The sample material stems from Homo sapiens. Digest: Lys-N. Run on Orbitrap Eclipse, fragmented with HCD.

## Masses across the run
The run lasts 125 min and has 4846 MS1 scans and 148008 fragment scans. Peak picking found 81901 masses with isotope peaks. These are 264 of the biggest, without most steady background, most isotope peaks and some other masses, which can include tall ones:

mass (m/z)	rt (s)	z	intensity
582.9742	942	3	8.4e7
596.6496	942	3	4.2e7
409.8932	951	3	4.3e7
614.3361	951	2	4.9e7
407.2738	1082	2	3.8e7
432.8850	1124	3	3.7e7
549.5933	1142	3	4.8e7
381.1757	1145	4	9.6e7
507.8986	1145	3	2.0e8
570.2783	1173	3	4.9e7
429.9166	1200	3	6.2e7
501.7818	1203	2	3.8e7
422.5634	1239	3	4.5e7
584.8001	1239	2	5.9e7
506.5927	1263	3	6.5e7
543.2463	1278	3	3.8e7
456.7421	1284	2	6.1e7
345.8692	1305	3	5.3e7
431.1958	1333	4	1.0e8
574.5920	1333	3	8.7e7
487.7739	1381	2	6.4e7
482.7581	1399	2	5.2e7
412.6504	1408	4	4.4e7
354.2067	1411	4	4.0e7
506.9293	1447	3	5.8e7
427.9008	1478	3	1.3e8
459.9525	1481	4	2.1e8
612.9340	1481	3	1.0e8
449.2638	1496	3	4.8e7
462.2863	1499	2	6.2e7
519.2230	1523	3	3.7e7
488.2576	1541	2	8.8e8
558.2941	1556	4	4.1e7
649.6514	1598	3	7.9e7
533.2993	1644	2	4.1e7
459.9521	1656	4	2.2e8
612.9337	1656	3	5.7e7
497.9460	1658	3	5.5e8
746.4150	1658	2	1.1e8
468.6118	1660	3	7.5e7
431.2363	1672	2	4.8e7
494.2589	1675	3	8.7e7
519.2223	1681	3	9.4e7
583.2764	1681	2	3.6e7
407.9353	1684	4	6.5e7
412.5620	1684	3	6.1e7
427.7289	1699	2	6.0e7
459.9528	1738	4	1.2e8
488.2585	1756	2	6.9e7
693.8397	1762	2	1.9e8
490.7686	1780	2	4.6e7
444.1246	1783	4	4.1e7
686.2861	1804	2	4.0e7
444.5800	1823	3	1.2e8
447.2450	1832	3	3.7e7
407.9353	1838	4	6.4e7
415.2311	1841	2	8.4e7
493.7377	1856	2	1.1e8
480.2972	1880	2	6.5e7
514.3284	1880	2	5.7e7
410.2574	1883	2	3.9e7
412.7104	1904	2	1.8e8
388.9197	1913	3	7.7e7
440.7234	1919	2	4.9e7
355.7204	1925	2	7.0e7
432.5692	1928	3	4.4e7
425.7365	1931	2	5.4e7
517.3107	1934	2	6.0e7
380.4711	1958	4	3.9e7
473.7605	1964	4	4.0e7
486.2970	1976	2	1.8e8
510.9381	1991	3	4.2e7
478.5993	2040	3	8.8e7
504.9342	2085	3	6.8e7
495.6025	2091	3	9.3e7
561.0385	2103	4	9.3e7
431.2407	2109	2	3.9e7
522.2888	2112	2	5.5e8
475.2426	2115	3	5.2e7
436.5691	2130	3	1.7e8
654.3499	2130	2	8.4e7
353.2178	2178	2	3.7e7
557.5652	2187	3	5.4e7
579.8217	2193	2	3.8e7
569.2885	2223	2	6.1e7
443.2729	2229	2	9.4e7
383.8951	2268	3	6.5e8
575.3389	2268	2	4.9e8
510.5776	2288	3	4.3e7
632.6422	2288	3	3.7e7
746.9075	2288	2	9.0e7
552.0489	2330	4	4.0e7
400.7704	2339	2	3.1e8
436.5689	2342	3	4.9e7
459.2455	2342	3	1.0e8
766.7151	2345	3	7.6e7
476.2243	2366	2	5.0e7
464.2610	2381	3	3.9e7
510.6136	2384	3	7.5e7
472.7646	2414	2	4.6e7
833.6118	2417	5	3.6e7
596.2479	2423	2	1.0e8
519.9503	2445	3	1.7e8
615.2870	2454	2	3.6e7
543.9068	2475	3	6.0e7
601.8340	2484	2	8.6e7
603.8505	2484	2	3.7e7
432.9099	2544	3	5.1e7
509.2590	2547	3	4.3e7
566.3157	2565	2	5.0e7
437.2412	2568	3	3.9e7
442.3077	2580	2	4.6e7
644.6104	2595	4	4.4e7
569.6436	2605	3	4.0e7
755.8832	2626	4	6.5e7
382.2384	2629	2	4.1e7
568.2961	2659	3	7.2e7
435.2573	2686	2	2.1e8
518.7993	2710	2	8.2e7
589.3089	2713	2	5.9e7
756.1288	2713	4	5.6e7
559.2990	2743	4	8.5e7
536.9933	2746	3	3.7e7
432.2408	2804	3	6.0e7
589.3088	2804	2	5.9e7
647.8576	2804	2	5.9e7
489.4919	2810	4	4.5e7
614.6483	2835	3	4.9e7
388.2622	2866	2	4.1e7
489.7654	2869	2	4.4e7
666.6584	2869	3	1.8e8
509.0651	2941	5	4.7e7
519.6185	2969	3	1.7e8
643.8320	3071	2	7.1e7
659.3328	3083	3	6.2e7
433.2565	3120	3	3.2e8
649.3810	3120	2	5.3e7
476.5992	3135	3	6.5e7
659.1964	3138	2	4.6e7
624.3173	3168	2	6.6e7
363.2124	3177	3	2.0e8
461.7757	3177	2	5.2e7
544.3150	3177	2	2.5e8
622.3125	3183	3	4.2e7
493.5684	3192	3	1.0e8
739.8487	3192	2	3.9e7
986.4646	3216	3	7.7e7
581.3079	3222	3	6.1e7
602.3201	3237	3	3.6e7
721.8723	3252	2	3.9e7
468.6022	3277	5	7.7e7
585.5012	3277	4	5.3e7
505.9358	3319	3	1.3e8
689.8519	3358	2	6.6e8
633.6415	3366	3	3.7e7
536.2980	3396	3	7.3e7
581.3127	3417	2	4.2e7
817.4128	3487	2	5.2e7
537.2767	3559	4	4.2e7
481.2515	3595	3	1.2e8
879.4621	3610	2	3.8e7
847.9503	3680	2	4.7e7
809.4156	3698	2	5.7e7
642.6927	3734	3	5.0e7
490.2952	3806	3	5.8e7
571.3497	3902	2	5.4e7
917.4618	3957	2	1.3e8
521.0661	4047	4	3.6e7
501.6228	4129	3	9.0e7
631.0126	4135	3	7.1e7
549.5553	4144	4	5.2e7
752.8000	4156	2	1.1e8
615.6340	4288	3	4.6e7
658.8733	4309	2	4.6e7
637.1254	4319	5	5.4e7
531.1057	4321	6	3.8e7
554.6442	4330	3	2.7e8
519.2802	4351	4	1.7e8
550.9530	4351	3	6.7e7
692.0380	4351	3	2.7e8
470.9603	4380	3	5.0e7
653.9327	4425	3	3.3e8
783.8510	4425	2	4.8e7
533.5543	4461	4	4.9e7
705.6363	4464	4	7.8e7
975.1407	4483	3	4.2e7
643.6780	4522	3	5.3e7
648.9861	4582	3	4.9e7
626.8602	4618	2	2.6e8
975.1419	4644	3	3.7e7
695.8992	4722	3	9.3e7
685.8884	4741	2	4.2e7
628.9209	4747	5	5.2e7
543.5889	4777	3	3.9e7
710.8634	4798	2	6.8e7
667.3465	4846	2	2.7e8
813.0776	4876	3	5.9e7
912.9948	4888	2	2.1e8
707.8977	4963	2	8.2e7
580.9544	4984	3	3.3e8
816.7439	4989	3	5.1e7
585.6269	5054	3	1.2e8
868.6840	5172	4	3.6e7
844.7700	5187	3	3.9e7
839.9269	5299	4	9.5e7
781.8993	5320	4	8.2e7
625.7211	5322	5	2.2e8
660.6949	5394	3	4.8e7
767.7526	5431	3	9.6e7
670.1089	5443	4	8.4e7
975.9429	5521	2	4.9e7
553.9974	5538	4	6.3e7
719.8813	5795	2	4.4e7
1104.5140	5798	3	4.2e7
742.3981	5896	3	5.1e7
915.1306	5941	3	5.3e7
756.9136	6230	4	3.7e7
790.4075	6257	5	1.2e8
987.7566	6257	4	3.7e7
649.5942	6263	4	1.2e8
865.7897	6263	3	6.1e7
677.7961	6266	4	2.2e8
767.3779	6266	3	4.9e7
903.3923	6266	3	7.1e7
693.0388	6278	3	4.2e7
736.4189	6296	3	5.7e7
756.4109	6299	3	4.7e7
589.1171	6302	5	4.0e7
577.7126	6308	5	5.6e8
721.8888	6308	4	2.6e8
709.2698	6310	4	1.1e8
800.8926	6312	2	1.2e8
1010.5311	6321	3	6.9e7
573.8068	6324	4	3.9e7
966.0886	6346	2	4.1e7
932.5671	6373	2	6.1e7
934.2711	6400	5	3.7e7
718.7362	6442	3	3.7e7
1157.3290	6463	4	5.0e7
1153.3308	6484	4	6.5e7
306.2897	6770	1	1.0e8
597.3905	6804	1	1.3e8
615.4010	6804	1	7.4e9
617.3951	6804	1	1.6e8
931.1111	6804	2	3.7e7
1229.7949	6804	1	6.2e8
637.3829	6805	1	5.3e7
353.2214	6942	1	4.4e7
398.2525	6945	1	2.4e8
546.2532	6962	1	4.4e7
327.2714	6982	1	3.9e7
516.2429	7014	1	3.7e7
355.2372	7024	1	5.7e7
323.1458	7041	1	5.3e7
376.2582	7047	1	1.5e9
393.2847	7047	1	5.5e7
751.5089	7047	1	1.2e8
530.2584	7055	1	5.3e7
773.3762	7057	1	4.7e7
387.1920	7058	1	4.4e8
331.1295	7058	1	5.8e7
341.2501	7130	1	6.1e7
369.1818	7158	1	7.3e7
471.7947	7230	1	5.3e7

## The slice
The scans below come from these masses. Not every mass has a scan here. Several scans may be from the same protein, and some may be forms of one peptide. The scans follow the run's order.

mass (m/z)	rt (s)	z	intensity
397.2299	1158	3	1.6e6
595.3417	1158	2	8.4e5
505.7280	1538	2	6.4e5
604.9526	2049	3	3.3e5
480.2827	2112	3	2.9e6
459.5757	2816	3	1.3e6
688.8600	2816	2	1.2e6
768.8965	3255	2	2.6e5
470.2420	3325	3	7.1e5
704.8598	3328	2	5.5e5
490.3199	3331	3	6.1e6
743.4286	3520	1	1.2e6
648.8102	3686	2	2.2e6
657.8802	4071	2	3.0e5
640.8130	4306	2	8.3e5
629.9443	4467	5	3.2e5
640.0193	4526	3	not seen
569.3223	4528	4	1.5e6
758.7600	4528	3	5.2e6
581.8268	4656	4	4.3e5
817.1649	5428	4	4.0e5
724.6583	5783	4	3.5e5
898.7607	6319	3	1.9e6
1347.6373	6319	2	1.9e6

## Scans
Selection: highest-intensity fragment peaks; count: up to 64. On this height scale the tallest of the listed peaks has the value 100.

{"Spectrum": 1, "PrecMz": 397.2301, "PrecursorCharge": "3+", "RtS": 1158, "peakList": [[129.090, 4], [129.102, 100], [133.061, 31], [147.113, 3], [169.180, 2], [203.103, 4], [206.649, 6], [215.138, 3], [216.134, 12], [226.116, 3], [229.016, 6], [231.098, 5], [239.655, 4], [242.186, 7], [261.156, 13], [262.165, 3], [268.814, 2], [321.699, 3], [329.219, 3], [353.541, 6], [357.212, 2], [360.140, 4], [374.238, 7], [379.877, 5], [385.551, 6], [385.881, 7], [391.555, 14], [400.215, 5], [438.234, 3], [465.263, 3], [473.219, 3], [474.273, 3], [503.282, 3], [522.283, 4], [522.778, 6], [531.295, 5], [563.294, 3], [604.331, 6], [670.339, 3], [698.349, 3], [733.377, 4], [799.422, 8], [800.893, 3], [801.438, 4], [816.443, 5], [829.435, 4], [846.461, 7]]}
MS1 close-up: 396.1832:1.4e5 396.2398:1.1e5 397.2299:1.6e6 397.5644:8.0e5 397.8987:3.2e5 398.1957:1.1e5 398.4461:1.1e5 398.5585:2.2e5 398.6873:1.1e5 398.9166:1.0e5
Peak assignments:
133.061 → y1+ +N
261.156 → y2+ +K
374.238 → y3+ +I
503.282 → y4+ +E
604.331 → y5+ +T
733.377 → y6+ +E
846.461 → y7+ +I
531.295 → y9++ +SK
216.134 → b2+ +KS
816.443 → b7+
465.263 → b8++ +I
357.212 → y3-NH3+
829.435 → y7-NH3+
522.283 → y9-H2O++
522.778 → y9-NH3++
799.422 → b7-NH3+
400.215 → b7-NH3++
391.555 → precursor-NH3+++
329.219 → int(SKI)
360.140 → int(ETE)
Candidates, best first:
#1 KSKIETEIKN, 99%
Protein: Calcyclin-binding protein (CACYBP, Q9HB71)

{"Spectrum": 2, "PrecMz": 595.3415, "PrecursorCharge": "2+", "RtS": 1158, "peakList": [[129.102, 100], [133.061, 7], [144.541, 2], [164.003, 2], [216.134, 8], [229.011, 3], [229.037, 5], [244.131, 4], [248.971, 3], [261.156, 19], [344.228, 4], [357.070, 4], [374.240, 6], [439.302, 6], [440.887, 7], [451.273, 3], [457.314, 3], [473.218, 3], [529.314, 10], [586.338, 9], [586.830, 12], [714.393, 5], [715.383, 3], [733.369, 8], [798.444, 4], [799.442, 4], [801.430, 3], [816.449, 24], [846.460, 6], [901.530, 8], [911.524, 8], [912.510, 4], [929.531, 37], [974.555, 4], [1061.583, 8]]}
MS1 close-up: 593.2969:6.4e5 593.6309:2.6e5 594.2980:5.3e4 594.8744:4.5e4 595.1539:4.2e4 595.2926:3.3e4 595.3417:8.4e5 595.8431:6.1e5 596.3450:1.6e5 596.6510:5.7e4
The same neutral mass as scan 1, in a different charge state and at about the same time. The peaks in common include that scan's b2+, b7+, y1+, y2+, y3+, y6+ and y7+.
Peak assignments:
133.061 → y1+ +N
261.156 → y2+ +K
374.240 → y3+ +I
733.369 → y6+ +ETE
846.460 → y7+ +I
974.555 → y8+ +K
1061.583 → y9+ +S
216.134 → b2+ +KS
344.228 → b3+ +K
457.314 → b4+ +I
816.449 → b7+ +ETE
929.531 → b8+ +I
529.314 → b9++ +K
244.131 → y2-NH3+
439.302 → b4-H2O+
798.444 → b7-H2O+
911.524 → b8-H2O+
912.510 → b8-NH3+
901.530 → a8+
586.338 → precursor-H2O++
586.830 → precursor-NH3++
799.442 → b7-H2O+ iso1
Candidates, best first:
#1 KSKIETEIKN, 99%
Protein: Calcyclin-binding protein (CACYBP, Q9HB71)

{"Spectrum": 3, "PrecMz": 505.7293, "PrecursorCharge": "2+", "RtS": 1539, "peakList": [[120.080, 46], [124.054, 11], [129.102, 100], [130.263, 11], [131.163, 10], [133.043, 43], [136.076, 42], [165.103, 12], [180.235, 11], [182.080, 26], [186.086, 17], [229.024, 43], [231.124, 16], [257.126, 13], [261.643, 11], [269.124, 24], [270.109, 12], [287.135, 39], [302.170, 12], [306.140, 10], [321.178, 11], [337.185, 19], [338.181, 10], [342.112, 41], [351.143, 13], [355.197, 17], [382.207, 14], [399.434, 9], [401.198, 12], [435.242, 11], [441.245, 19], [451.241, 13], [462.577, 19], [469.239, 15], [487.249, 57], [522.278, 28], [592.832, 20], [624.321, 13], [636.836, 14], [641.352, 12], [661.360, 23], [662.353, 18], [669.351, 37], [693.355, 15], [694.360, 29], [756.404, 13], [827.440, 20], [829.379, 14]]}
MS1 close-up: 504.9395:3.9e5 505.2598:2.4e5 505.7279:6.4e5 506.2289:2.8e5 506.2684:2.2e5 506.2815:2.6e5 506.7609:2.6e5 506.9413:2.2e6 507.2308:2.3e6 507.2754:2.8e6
Peak assignments:
182.080 → y1+ +Y
342.112 → y2+ +C[Carbamidomethyl]
451.241 → b4+
522.278 → b5+ +A
261.643 → b5++
669.351 → b6+ +F
829.379 → b7+ +C[Carbamidomethyl]
641.352 → a6+
257.126 → int(NAA)
120.080 → Imm-F
133.043 → Imm-C(cam)
136.076 → Imm-Y
Candidates, best first:
#1 KHNAAFC[Carbamidomethyl]Y, 99%
Protein: Sorbitol dehydrogenase (SORD, Q00796)

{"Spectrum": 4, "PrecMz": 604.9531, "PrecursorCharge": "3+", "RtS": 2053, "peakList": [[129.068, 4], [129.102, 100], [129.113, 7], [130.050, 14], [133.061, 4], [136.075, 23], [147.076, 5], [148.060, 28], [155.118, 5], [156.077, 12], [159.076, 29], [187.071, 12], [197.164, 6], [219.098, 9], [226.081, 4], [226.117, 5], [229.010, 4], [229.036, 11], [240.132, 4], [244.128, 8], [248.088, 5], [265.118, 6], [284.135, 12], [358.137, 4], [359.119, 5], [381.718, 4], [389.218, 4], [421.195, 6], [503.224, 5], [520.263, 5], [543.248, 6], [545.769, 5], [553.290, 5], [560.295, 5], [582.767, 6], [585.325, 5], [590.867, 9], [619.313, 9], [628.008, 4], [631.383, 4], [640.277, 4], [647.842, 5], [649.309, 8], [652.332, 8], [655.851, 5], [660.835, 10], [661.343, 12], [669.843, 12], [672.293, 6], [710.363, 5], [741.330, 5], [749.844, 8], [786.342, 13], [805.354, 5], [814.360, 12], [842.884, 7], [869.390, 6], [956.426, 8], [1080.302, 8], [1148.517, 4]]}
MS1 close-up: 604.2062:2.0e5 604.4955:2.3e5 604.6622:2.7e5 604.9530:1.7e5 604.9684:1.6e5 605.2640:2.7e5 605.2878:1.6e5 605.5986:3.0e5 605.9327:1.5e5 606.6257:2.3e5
Peak assignments:
133.061 → y1+ +N
631.383 → y5+
381.718 → y6++ +M
582.767 → y10++
640.277 → y11++ +D
786.342 → y13++ +YE
842.884 → y14++ +I
649.309 → b5+
129.113 → Imm-R
136.075 → Imm-Y
Candidates, best first:
#1 KIYEDGDDDMKRTIN, 90%
Protein: Calcyclin-binding protein (CACYBP, Q9HB71)

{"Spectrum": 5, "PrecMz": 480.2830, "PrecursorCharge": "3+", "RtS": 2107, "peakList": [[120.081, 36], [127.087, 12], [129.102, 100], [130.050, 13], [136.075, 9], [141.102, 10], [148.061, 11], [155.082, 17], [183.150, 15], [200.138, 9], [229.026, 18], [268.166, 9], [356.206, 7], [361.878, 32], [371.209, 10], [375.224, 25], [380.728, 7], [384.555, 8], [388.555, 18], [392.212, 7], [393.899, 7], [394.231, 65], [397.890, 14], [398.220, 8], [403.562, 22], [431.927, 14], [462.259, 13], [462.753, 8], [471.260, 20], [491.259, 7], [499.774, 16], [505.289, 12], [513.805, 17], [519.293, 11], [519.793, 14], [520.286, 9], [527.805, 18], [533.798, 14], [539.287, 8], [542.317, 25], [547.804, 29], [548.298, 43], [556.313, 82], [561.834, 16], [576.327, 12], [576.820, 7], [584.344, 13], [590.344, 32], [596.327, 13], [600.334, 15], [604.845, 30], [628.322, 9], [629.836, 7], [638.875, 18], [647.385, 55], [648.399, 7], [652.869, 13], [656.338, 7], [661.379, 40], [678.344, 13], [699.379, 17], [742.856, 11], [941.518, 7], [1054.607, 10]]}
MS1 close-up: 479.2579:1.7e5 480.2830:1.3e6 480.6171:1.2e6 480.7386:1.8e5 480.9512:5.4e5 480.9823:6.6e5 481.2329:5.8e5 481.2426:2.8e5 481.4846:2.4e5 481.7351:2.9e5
Peak assignments:
584.344 → b5+
699.379 → b6+ +D
941.518 → b8+ +KN
471.260 → b8++
1054.607 → b9+ +I
527.805 → b9++
556.313 → b10++ +G
604.845 → b11++ +P
661.379 → b12++ +L
533.798 → y10-NH3++
462.259 → b8-H2O++
462.753 → b8-NH3++
519.293 → b9-NH3++
547.804 → b10-NH3++
596.327 → b11-NH3++
652.869 → b12-NH3++
268.166 → int(IGP)
519.793 → b9-NH3++ iso1
Candidates, best first:
#1 KRAVEDKNIGPLV, 99%
Protein: NADH-ubiquinone oxidoreductase 75 kDa subunit, mitochondrial (NDUFS1, P28331)

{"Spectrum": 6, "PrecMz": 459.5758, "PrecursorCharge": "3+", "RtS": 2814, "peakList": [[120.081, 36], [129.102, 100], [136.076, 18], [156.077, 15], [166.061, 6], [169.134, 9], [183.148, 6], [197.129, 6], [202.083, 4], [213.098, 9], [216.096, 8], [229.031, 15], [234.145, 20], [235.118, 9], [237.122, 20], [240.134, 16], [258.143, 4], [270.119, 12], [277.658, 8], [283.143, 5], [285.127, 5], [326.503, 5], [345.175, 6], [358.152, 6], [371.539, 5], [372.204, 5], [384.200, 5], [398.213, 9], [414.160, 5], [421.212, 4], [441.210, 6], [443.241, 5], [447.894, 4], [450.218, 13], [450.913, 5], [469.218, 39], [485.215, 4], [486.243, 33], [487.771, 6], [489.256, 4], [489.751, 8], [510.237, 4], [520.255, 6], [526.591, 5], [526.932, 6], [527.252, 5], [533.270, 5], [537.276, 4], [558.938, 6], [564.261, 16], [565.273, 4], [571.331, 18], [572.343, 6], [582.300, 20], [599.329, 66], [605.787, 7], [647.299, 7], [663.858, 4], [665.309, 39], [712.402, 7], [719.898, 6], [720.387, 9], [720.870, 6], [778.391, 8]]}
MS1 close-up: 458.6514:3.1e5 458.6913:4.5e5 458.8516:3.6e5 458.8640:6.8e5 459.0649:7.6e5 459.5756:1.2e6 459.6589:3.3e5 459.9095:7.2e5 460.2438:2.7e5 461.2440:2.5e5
Peak assignments:
234.145 → y2+ +KS
450.218 → y4+ +SE
564.261 → y5+ +N
665.309 → y6+ +T
778.391 → y7+ +L
372.204 → b3+ +KGW
486.243 → b4+ +N
599.329 → b5+ +I
345.175 → y3-H2O+
647.299 → y6-H2O+
469.218 → b4-NH3+
582.300 → b5-NH3+
571.331 → a5+
358.152 → int(GWN)
Candidates, best first:
#1 KGWNILTNSEKS, 99%
Protein: NADH-ubiquinone oxidoreductase 75 kDa subunit, mitochondrial (NDUFS1, P28331)

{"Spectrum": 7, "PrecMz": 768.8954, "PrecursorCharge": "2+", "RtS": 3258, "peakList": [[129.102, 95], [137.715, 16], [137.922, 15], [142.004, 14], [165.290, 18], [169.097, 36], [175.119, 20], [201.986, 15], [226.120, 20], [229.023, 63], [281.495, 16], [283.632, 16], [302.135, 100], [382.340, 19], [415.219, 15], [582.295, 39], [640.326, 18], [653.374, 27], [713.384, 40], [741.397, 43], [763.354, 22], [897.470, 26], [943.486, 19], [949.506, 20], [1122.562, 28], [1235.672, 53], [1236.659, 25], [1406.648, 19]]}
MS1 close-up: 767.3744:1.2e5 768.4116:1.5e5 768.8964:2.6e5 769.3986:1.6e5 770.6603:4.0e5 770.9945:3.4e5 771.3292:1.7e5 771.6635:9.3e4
Peak assignments:
302.135 → y3+ +PAD
415.219 → y4+ +L
640.326 → y6+ +PQ
713.384 → b6+
897.470 → b8+ +PS
1235.672 → b11+ +PQL
Candidates, best first:
#1 KQVVEEPSPQLPAD, 90%
Protein: Dual specificity mitogen-activated protein kinase kinase 6 (MAP2K6, P52564) (or a close relative)

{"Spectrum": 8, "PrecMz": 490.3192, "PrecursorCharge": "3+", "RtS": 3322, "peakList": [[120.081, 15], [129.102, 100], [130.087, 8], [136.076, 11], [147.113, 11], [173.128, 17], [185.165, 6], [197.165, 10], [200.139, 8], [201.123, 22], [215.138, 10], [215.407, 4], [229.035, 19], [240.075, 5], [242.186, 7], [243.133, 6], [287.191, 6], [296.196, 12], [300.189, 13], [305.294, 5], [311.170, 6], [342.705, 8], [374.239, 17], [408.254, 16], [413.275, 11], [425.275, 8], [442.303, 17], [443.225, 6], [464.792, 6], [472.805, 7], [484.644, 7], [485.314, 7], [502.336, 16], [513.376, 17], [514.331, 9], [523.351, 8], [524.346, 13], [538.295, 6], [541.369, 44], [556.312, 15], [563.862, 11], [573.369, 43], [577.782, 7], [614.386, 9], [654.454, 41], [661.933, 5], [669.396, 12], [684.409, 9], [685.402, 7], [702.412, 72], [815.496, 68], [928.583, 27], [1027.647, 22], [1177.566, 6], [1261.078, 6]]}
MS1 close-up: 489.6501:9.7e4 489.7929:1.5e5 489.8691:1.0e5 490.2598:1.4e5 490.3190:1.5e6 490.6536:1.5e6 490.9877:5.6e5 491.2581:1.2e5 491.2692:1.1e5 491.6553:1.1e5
Peak assignments:
147.113 → y1+ +K
374.239 → y3+ +NL
502.336 → y4+ +K
573.369 → y5+ +A
287.191 → y5++
702.412 → y6+ +E
815.496 → y7+ +L
408.254 → y7++
928.583 → y8+ +I
464.792 → y8++
1027.647 → y9+ +V
514.331 → y9++
563.862 → y10++ +V
614.386 → y11++ +T
242.186 → b2+ +KL
442.303 → b4+ +TV
541.369 → b5+ +V
654.454 → b6+ +I
661.933 → b12++
129.102 → y1-H2O+
130.087 → y1-NH3+
485.314 → y4-NH3+
684.409 → y6-H2O+
342.705 → y6-H2O++
425.275 → b4-NH3+
523.351 → b5-H2O+
524.346 → b5-NH3+
513.376 → a5+
484.644 → precursor-NH3+++
173.128 → int(TV-CO)
200.139 → int(AK)
201.123 → int(TV)
215.138 → int(LT)
243.133 → int(LE)
300.189 → int(TVV)
413.275 → int(LTVV)
443.225 → int(EAKN)
Candidates, best first:
#1 KLTVVILEAKNLK, 99%
Protein: Synaptotagmin-1 (SYT1, P21579)

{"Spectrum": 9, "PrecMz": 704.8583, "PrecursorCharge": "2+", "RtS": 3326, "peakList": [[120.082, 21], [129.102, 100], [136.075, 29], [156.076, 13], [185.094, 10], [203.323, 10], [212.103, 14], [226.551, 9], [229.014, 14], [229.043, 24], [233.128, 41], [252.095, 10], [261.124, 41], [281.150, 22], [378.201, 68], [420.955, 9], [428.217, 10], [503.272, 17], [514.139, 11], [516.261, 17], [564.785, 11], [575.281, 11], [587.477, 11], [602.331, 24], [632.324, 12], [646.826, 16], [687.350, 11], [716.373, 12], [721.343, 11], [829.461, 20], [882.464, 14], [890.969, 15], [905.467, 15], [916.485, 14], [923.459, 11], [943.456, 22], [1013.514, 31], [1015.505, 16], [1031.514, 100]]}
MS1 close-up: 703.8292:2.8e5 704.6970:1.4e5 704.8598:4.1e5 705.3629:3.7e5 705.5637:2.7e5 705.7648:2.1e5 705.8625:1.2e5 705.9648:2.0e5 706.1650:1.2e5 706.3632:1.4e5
Peak assignments:
281.150 → y2+ +YV
378.201 → y3+ +P
503.272 → b4+
602.331 → b5+ +V
716.373 → b7+ +GG
829.461 → b8+ +L
916.485 → b9+ +S
1031.514 → b10+ +D
516.261 → b10++
564.785 → b11++ +P
1013.514 → b10-H2O+
233.128 → int(PY-CO)
261.124 → int(PY)
136.075 → Imm-Y
Candidates, best first:
#1 KKMDVGGLSDPYV, 99%
Protein: Synaptotagmin-1 (SYT1, P21579) (or a close relative)

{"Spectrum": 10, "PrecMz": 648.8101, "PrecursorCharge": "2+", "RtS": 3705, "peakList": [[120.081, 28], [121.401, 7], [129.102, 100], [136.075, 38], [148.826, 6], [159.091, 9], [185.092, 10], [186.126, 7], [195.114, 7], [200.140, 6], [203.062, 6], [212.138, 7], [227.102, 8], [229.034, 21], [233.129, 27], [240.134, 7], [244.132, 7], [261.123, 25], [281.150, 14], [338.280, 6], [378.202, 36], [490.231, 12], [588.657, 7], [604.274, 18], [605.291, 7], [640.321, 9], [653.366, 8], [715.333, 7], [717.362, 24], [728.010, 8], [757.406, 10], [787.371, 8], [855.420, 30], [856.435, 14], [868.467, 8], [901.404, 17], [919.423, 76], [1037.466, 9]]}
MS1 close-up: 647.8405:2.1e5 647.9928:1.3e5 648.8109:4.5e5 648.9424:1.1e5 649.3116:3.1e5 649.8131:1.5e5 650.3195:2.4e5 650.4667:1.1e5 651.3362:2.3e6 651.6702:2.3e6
Against scan 9, this peptide measures about 112.10 Da lighter. The peaks in common include scan 9's y2+ and y3+. Shifted by that mass: that scan's b5+ to 490.231 (b4+ here), b7+ to 604.274 (b6+ here), b8+ to 717.362 (b7+ here), b10+ to 919.423 (b9+ here).
Peak assignments:
281.150 → y2+ +YV
378.202 → y3+ +P
490.231 → b4+
604.274 → b6+ +GG
717.362 → b7+ +L
919.423 → b9+ +SD
212.138 → b2-CH4SO+
653.366 → b7-CH4SO+
787.371 → b8-NH3+
855.420 → b9-CH4SO+
901.404 → b9-H2O+
136.075 → Imm-Y
Candidates, best first:
#1 KM[Oxidation]DVGGLSDPYV, 90%
Protein: Synaptotagmin-1 (SYT1, P21579) (or a close relative)

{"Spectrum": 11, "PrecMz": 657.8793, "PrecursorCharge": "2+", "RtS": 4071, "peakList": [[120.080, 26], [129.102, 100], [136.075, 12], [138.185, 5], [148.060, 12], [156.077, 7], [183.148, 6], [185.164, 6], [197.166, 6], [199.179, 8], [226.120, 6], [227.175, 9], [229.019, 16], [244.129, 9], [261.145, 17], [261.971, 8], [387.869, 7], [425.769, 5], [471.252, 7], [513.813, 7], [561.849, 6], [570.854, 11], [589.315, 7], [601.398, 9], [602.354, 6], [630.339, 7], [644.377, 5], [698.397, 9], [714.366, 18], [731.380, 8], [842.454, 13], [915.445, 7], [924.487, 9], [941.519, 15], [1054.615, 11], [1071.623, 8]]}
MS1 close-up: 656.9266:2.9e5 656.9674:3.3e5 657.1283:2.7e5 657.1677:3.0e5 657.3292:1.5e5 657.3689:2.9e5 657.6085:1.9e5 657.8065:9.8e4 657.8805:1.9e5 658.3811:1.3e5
Peak assignments:
148.060 → y1+ +E
261.145 → y2+ +L
601.398 → y5+ +KVL
1071.623 → y9+
244.129 → b2+ +KD
714.366 → b6+
842.454 → b7+ +K
941.519 → b8+ +V
1054.615 → b9+ +L
226.120 → b2-H2O+
Candidates, best first:
#1 KDLEEVKVLLE, 99%
Protein: Calcyclin-binding protein (CACYBP, Q9HB71)

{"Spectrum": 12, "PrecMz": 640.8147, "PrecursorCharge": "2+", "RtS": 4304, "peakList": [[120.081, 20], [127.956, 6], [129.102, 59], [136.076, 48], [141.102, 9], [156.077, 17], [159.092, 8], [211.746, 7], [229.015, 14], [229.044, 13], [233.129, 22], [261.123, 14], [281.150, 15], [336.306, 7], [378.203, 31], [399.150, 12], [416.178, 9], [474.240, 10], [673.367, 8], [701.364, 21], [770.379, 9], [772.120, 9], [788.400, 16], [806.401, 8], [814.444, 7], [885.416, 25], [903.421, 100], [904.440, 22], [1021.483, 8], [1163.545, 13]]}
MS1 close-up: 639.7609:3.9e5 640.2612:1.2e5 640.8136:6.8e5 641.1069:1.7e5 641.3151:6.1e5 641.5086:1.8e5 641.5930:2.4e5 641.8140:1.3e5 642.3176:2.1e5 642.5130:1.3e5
Relative to scan 10, the neutral mass is about 15.99 Da lighter. Recurring here: that scan's y2+ and y3+. Shifted by that mass: scan 10's b4+ to 474.240, b7+ to 701.364, b9+ to 903.421.
Peak assignments:
281.150 → y2+ +YV
378.203 → y3+ +P
1021.483 → y10+
474.240 → b4+
701.364 → b7+ +GGL
788.400 → b8+ +S
903.421 → b9+ +D
1163.545 → b11+ +PY
770.379 → b8-H2O+
885.416 → b9-H2O+
673.367 → a7+
233.129 → int(PY-CO)
261.123 → int(PY)
136.076 → Imm-Y
Candidates, best first:
#1 KMDVGGLSDPYV, 99%
Protein: Synaptotagmin-1 (SYT1, P21579) (or a close relative)

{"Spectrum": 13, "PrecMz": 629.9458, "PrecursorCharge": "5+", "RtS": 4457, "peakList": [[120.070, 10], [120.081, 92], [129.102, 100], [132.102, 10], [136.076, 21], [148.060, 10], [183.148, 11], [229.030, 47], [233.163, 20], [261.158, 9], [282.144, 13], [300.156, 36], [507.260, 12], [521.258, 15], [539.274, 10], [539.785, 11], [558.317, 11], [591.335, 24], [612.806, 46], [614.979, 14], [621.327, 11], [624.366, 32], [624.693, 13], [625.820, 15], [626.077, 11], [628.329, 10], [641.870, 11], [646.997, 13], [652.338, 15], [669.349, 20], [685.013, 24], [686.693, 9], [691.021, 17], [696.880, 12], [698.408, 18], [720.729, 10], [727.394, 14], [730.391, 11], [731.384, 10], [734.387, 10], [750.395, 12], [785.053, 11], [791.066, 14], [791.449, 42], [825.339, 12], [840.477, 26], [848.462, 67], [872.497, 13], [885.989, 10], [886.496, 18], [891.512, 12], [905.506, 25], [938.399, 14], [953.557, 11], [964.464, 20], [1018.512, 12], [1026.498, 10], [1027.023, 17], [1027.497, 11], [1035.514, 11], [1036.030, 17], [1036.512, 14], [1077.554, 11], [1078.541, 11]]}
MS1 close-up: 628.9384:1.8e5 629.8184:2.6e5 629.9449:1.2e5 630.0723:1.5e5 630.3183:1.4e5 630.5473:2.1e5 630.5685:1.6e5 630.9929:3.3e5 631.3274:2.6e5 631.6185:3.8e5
Peak assignments:
148.060 → y1+ +E
964.464 → y8+
1077.554 → y9+ +L
539.274 → y9++
612.806 → y10++ +F
669.349 → y11++ +I
641.870 → b11++
698.408 → b12++ +I
791.449 → b14++ +AD
848.462 → b15++ +N
300.156 → int(IAD)
120.081 → Imm-F
Candidates, best first:
#1 KNNVRRQATTIIADNIIFLSDQTKEKE, 90%
Protein: Single-stranded DNA-binding protein, mitochondrial (SSBP1, Q04837)

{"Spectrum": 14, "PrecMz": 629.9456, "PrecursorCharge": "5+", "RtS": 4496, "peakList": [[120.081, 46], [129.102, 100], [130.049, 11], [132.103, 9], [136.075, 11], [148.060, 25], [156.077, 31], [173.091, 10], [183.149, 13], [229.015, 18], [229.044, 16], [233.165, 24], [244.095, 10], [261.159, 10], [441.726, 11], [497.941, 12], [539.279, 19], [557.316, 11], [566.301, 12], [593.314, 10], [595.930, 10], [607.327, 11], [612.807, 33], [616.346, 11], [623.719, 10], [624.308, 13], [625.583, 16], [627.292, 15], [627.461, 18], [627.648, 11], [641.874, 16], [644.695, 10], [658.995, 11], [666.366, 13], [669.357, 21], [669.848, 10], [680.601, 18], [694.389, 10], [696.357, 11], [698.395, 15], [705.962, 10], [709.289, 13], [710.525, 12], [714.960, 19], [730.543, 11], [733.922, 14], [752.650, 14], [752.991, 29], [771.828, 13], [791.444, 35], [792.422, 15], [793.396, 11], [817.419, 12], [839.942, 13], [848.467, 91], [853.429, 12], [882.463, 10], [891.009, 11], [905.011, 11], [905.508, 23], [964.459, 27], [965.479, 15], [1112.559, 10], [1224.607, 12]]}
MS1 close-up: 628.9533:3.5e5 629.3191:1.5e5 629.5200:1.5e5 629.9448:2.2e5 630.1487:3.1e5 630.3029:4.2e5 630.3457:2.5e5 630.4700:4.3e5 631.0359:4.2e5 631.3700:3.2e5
Same precursor as scan 13. Shared peaks include that scan's b11++, b14++, b15++, y1+, y8+, y9++, y10++ and y11++.
Peak assignments:
148.060 → y1+ +E
964.459 → y8+
539.279 → y9++ +L
1224.607 → y10+ +F
612.807 → y10++
669.357 → y11++ +I
641.874 → b11++
733.922 → b13++ +IA
791.444 → b14++ +D
848.467 → b15++ +N
905.011 → b16++ +I
130.049 → y1-H2O+
839.942 → b15-NH3++
120.081 → Imm-F
905.508 → b16++ iso1
Candidates, best first:
#1 KNNVRRQATTIIADNIIFLSDQTKEKE, 90%
Protein: Single-stranded DNA-binding protein, mitochondrial (SSBP1, Q04837)

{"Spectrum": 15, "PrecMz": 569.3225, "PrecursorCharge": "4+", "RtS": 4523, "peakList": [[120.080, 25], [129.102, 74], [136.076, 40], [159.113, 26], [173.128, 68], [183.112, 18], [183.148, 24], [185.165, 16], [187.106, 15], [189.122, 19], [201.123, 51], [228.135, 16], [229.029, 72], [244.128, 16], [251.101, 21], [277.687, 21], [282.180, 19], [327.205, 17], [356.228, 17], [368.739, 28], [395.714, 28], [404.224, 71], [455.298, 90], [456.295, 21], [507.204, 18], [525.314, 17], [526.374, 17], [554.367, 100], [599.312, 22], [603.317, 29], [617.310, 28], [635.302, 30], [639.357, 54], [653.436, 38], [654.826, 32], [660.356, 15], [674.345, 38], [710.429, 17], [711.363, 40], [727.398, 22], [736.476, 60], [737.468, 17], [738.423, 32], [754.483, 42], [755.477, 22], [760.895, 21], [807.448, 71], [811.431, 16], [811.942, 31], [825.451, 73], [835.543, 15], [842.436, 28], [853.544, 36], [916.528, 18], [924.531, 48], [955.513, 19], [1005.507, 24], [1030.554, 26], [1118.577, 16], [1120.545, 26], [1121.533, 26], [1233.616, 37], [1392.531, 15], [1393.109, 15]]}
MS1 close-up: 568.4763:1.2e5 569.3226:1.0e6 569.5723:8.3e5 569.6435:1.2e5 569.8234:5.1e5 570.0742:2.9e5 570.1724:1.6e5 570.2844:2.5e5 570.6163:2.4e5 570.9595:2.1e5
Peak assignments:
189.122 → y2+ +IG
674.345 → y7+
1030.554 → y10+ +DKI
654.826 → y12++ +DY
711.363 → y13++ +L
760.895 → y14++ +V
811.431 → y15++ +T
356.228 → b3+ +KVQ
455.298 → b4+ +V
554.367 → b5+ +V
277.687 → b5++
653.436 → b6+ +V
754.483 → b7+ +T
853.544 → b8+ +V
599.312 → y6-H2O+
736.476 → b7-H2O+
368.739 → b7-H2O++
835.543 → b8-H2O+
526.374 → a5+
327.205 → int(VQV)
136.076 → Imm-Y
Candidates, best first:
#1 KVQVVVTVLDYDKIGKNDAIG, 99%
Protein: Synaptotagmin-1 (SYT1, P21579)

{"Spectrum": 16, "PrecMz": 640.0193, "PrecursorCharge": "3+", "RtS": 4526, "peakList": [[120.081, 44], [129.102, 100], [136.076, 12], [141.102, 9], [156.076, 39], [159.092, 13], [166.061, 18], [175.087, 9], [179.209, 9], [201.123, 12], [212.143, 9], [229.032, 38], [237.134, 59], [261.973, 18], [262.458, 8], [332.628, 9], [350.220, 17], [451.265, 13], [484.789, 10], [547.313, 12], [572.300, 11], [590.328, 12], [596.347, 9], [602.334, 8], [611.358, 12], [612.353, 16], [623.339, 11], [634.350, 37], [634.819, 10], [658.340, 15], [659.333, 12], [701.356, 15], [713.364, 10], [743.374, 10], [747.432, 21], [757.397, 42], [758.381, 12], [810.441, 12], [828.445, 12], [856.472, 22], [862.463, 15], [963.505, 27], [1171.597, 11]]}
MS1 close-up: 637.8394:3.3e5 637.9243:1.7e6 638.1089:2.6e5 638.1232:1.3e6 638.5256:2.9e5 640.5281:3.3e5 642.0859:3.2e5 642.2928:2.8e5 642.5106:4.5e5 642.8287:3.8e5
Peak assignments:
547.313 → y5+
634.350 → y6+ +S
747.432 → y7+ +L
862.463 → y8+ +D
963.505 → y9+ +T
658.340 → b7+
757.397 → b8+ +V
856.472 → b9+ +V
1171.597 → b12+ +VTD
201.123 → y2-H2O+
713.364 → b15-NH3++
Candidates, best first:
#1 KAMGAAQVVVTDLSATRLS, 90%
Protein: Sorbitol dehydrogenase (SORD, Q00796)

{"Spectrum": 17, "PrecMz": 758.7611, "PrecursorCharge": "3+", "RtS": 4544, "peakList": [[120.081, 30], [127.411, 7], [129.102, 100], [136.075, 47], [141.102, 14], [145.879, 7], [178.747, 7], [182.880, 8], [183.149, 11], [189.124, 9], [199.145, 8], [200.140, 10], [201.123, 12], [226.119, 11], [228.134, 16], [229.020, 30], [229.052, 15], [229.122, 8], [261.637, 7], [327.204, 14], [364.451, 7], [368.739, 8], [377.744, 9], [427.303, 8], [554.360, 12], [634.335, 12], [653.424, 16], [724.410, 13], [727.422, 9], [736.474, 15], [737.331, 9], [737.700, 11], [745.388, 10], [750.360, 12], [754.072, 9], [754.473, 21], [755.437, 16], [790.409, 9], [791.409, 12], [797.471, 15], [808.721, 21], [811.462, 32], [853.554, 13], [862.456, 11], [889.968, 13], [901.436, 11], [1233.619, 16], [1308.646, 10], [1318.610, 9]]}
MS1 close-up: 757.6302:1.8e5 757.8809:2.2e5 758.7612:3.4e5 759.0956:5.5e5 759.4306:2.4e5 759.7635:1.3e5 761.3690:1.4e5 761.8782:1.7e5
Same neutral mass as scan 15, at another charge and at about the same time. Shared peaks include scan 15's b5+, b6+, b7+, b8+ and y2+.
Peak assignments:
189.124 → y2+ +IG
1308.646 → y12+
554.360 → b5+
653.424 → b6+ +V
754.473 → b7+ +T
377.744 → b7++
853.554 → b8+ +V
736.474 → b7-H2O+
368.739 → b7-H2O++
327.204 → int(VQV)
427.303 → int(KIGK)
136.075 → Imm-Y
Candidates, best first:
#1 KVQVVVTVLDYDKIGKNDAIG, 90%
Protein: Synaptotagmin-1 (SYT1, P21579)

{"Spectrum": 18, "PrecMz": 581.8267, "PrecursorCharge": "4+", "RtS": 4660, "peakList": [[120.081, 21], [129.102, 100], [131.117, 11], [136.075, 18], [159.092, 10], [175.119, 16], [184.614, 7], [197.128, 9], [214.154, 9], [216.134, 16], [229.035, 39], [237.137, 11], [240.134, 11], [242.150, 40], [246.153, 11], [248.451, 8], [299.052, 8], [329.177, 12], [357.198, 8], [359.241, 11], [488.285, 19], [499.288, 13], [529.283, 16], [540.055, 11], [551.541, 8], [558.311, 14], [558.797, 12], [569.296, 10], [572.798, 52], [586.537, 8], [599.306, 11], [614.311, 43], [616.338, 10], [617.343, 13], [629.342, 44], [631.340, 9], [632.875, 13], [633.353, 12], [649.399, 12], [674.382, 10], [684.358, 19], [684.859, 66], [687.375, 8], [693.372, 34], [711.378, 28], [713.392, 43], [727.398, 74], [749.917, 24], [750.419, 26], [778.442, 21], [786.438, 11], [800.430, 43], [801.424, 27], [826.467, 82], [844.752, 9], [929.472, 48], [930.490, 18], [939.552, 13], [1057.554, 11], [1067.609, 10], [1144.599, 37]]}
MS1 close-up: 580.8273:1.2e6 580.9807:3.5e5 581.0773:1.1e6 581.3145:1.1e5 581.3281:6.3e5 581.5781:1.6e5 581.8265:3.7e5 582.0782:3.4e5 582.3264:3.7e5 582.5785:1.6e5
Peak assignments:
175.119 → y1+ +R
246.153 → y2+ +A
359.241 → y3+ +I
488.285 → y4+ +E
616.338 → y5+ +Q
713.392 → y6+ +P
357.198 → y6++
800.430 → y7+ +S
929.472 → y8+ +E
1057.554 → y9+ +K
529.283 → y9++
1144.599 → y10+ +S
572.798 → y10++
629.342 → y11++ +I
693.372 → y12++ +Q
749.917 → y13++ +L
499.288 → b5+
614.311 → b6+ +D
727.398 → b7+ +L
826.467 → b8+ +V
939.552 → b9+ +L
1067.609 → b10+ +Q
599.306 → y5-NH3+
684.358 → y12-H2O++
684.859 → y12-NH3++
240.134 → b2-H2O+
214.154 → int(LQ-CO)
216.134 → int(SK)
242.150 → int(LQ)
750.419 → y13++ iso1
Candidates, best first:
#1 KEIGADLVLQISKESPQEIAR, 99%
Protein: Sorbitol dehydrogenase (SORD, Q00796)

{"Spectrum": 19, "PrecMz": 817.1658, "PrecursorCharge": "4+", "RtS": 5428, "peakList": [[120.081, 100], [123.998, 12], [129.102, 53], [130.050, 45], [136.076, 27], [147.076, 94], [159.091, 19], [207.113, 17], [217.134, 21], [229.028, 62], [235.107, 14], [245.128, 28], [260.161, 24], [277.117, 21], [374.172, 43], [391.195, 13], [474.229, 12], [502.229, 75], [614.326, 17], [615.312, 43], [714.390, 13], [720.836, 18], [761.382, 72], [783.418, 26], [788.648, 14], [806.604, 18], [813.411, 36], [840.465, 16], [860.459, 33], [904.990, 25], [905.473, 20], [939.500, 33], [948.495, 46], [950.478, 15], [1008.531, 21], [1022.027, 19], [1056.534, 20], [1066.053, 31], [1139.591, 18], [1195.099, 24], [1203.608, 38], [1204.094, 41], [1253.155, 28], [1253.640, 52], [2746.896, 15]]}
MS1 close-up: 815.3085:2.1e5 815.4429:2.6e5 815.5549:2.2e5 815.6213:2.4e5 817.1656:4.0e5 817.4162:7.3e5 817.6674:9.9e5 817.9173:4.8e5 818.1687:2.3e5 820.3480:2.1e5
Peak assignments:
147.076 → y1+ +Q
260.161 → y2+ +I
761.382 → y6+
860.459 → y7+ +V
840.465 → b14++
904.990 → b15++ +E
948.495 → b16++ +S
1022.027 → b17++ +F
1203.608 → b20++ +SFE
1253.155 → b21++ +V
130.050 → y1-NH3+
939.500 → b16-H2O++
1056.534 → b18-H2O++
1195.099 → b20-NH3++
207.113 → int(SF-CO)
217.134 → int(PF-CO)
235.107 → int(SF)
245.128 → int(PF)
277.117 → int(FE)
374.172 → int(PFE)
502.229 → int(PFEQ)
615.312 → int(PFEQI)
120.081 → Imm-F
136.076 → Imm-Y
Candidates, best first:
#1 KTTIKKNTLNPYYNESFSFEVPFEQIQ, 90%
Protein: Synaptotagmin-1 (SYT1, P21579)

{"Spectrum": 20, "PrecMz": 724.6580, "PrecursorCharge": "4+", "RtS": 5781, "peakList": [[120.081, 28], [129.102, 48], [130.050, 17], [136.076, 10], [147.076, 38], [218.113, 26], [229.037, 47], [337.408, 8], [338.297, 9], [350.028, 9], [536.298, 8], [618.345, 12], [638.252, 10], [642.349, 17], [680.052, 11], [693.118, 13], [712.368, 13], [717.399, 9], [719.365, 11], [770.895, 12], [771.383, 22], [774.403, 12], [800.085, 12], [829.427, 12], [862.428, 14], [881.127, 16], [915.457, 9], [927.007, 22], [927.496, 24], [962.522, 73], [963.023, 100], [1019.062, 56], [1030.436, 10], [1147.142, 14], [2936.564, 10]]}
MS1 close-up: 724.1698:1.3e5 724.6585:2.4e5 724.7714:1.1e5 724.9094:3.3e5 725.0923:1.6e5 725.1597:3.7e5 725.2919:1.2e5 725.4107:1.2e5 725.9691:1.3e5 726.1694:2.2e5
Peak assignments:
147.076 → y1+ +Q
218.113 → y2+ +A
129.102 → b2++ +KK
927.007 → b18++
618.345 → b18+++
962.522 → b19++ +A
1019.062 → b20++ +I
717.399 → b21+++ +L
130.050 → y1-NH3+
963.023 → b19++ iso1
Candidates, best first:
#1 KKPMVVLGSSALQRNDGAAILAAVSSIAQ, 90%
Protein: NADH-ubiquinone oxidoreductase 75 kDa subunit, mitochondrial (NDUFS1, P28331)

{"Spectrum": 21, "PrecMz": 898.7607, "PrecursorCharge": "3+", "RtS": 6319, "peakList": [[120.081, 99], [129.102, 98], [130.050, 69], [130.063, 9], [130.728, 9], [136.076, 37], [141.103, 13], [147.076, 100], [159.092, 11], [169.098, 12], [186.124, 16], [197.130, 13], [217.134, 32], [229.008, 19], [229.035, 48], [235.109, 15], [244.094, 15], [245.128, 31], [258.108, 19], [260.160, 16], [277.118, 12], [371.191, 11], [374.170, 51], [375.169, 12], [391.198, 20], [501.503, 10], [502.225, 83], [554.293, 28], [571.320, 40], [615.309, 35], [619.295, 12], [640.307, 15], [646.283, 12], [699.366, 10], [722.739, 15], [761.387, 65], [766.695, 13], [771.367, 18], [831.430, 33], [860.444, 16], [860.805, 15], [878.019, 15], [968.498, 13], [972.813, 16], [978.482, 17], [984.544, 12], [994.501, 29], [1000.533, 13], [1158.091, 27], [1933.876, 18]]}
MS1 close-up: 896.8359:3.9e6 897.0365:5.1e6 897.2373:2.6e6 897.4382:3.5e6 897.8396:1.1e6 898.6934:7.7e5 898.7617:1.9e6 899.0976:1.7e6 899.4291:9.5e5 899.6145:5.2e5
Compared with scan 19, this peptide measures about 571.37 Da lighter. Shared peaks include that scan's y1+, y2+, y6+ and y7+. Shifted by that mass, divided by the ion's charge: scan 19's b15++ to 619.295 (b10++ here).
Peak assignments:
147.076 → y1+ +Q
260.160 → y2+ +I
761.387 → y6+
860.444 → y7+ +V
571.320 → b5+
831.430 → b7+ +PY
994.501 → b8+ +Y
619.295 → b10++ +NE
1933.876 → b16+
130.050 → y1-NH3+
371.191 → y3-NH3+
554.293 → b5-NH3+
197.130 → int(VP)
217.134 → int(PF-CO)
235.109 → int(SF)
244.094 → int(NE)
245.128 → int(PF)
258.108 → int(EQ)
277.118 → int(FE)
374.170 → int(PFE)
375.169 → int(NPY)
502.225 → int(PFEQ)
615.309 → int(PFEQI)
120.081 → Imm-F
136.076 → Imm-Y
Candidates, best first:
#1 KNTLNPYYNESFSFEVPFEQIQ, 90%
Protein: Synaptotagmin-1 (SYT1, P21579)

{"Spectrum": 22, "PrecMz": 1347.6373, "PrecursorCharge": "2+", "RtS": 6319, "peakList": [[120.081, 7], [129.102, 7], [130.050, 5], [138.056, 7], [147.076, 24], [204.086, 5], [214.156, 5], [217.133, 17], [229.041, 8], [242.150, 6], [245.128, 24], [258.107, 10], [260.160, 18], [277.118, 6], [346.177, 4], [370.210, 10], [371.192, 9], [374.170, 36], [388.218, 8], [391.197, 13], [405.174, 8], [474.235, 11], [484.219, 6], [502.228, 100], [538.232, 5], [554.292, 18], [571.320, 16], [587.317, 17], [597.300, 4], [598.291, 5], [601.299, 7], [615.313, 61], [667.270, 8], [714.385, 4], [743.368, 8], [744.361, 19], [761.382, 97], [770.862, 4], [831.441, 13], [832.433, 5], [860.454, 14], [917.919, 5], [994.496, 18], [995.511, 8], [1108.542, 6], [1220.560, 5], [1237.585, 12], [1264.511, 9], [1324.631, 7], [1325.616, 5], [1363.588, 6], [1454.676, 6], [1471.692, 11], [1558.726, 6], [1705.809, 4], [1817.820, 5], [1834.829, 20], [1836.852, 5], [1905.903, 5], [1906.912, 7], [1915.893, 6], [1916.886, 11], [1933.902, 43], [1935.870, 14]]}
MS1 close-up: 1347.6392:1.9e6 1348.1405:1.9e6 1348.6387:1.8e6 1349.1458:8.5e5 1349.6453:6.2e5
Same neutral mass as scan 21, in a different charge state and at about the same time. The peaks in common include that scan's b5+, b7+, b8+, b16+, y1+, y2+, y6+ and y7+.
Peak assignments:
147.076 → y1+ +Q
260.160 → y2+ +I
388.218 → y3+ +Q
761.382 → y6+ +PFE
860.454 → y7+ +V
571.320 → b5+
831.441 → b7+ +PY
994.496 → b8+ +Y
1108.542 → b9+ +N
1237.585 → b10+ +E
1324.631 → b11+ +S
1471.692 → b12+ +F
1558.726 → b13+ +S
1705.809 → b14+ +F
1834.829 → b15+ +E
917.919 → b15++
1933.902 → b16+ +V
130.050 → y1-NH3+
242.150 → y2-H2O+
370.210 → y3-H2O+
371.192 → y3-NH3+
743.368 → y6-H2O+
744.361 → y6-NH3+
554.292 → b5-NH3+
1220.560 → b10-NH3+
1454.676 → b12-NH3+
770.862 → b13-H2O++
1817.820 → b15-NH3+
1915.893 → b16-H2O+
1916.886 → b16-NH3+
1905.903 → a16+
217.133 → int(PF-CO)
245.128 → int(PF)
258.107 → int(EQ)
277.118 → int(FE)
374.170 → int(PFE)
405.174 → int(FEQ)
502.228 → int(PFEQ)
538.232 → int(NPYY)
615.313 → int(PFEQI)
667.270 → int(PYYNE)
120.081 → Imm-F
1906.912 → a16+ iso1
Candidates, best first:
#1 KNTLNPYYNESFSFEVPFEQIQ, 99%
Protein: Synaptotagmin-1 (SYT1, P21579)

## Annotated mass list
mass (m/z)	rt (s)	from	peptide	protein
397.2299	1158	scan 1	KSKIETEIKN	CACYBP
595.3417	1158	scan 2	KSKIETEIKN	CACYBP
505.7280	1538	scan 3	KHNAAFC[Carbamidomethyl]Y	SORD
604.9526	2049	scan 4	KIYEDGDDDMKRTIN	CACYBP
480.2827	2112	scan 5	KRAVEDKNIGPLV	NDUFS1
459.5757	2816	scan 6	KGWNILTNSEKS	NDUFS1
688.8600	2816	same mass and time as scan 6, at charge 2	KGWNILTNSEKS	NDUFS1
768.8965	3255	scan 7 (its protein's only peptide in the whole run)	KQVVEEPSPQLPAD	MAP2K6 (or a close relative) (rests on one peptide)
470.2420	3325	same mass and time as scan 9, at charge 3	KKMDVGGLSDPYV	SYT1 (or a close relative)
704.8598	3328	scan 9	KKMDVGGLSDPYV	SYT1 (or a close relative)
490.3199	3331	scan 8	KLTVVILEAKNLK	SYT1
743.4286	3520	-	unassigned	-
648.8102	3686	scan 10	KM[Oxidation]DVGGLSDPYV	SYT1 (or a close relative)
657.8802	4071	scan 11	KDLEEVKVLLE	CACYBP
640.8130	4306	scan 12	KMDVGGLSDPYV	SYT1 (or a close relative)
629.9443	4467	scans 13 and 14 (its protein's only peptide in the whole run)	KNNVRRQATTIIADNIIFLSDQTKEKE	SSBP1 (rests on one peptide)
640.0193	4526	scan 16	KAMGAAQVVVTDLSATRLS	SORD
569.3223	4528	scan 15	KVQVVVTVLDYDKIGKNDAIG	SYT1
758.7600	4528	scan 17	KVQVVVTVLDYDKIGKNDAIG	SYT1
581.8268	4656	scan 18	KEIGADLVLQISKESPQEIAR	SORD
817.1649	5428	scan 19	KTTIKKNTLNPYYNESFSFEVPFEQIQ	SYT1
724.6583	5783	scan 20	KKPMVVLGSSALQRNDGAAILAAVSSIAQ	NDUFS1
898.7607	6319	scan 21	KNTLNPYYNESFSFEVPFEQIQ	SYT1
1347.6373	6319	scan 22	KNTLNPYYNESFSFEVPFEQIQ	SYT1

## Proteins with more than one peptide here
- Scans 1, 2, 4 and 11: 3 peptides of Calcyclin-binding protein (CACYBP, Q9HB71). These scans cover residues 8-18, 33-42 and 197-211 of its 228 residues.
- Scans 3, 16 and 18: 3 peptides of Sorbitol dehydrogenase (SORD, Q00796). These scans cover residues 134-141, 193-211 and 214-234 of its 357 residues.
- Scans 5, 6 and 20: 3 peptides of NADH-ubiquinone oxidoreductase 75 kDa subunit, mitochondrial (NDUFS1, P28331). These scans cover residues 98-109, 157-169 and 470-498 of its 727 residues.
- Scans 8, 9, 10, 12, 15, 17, 19, 21 and 22: 6 peptides of Synaptotagmin-1 (SYT1, P21579). These scans cover residues 289-313 and 328-375 of its 422 residues. 2 of the peptides could also come from a close relative.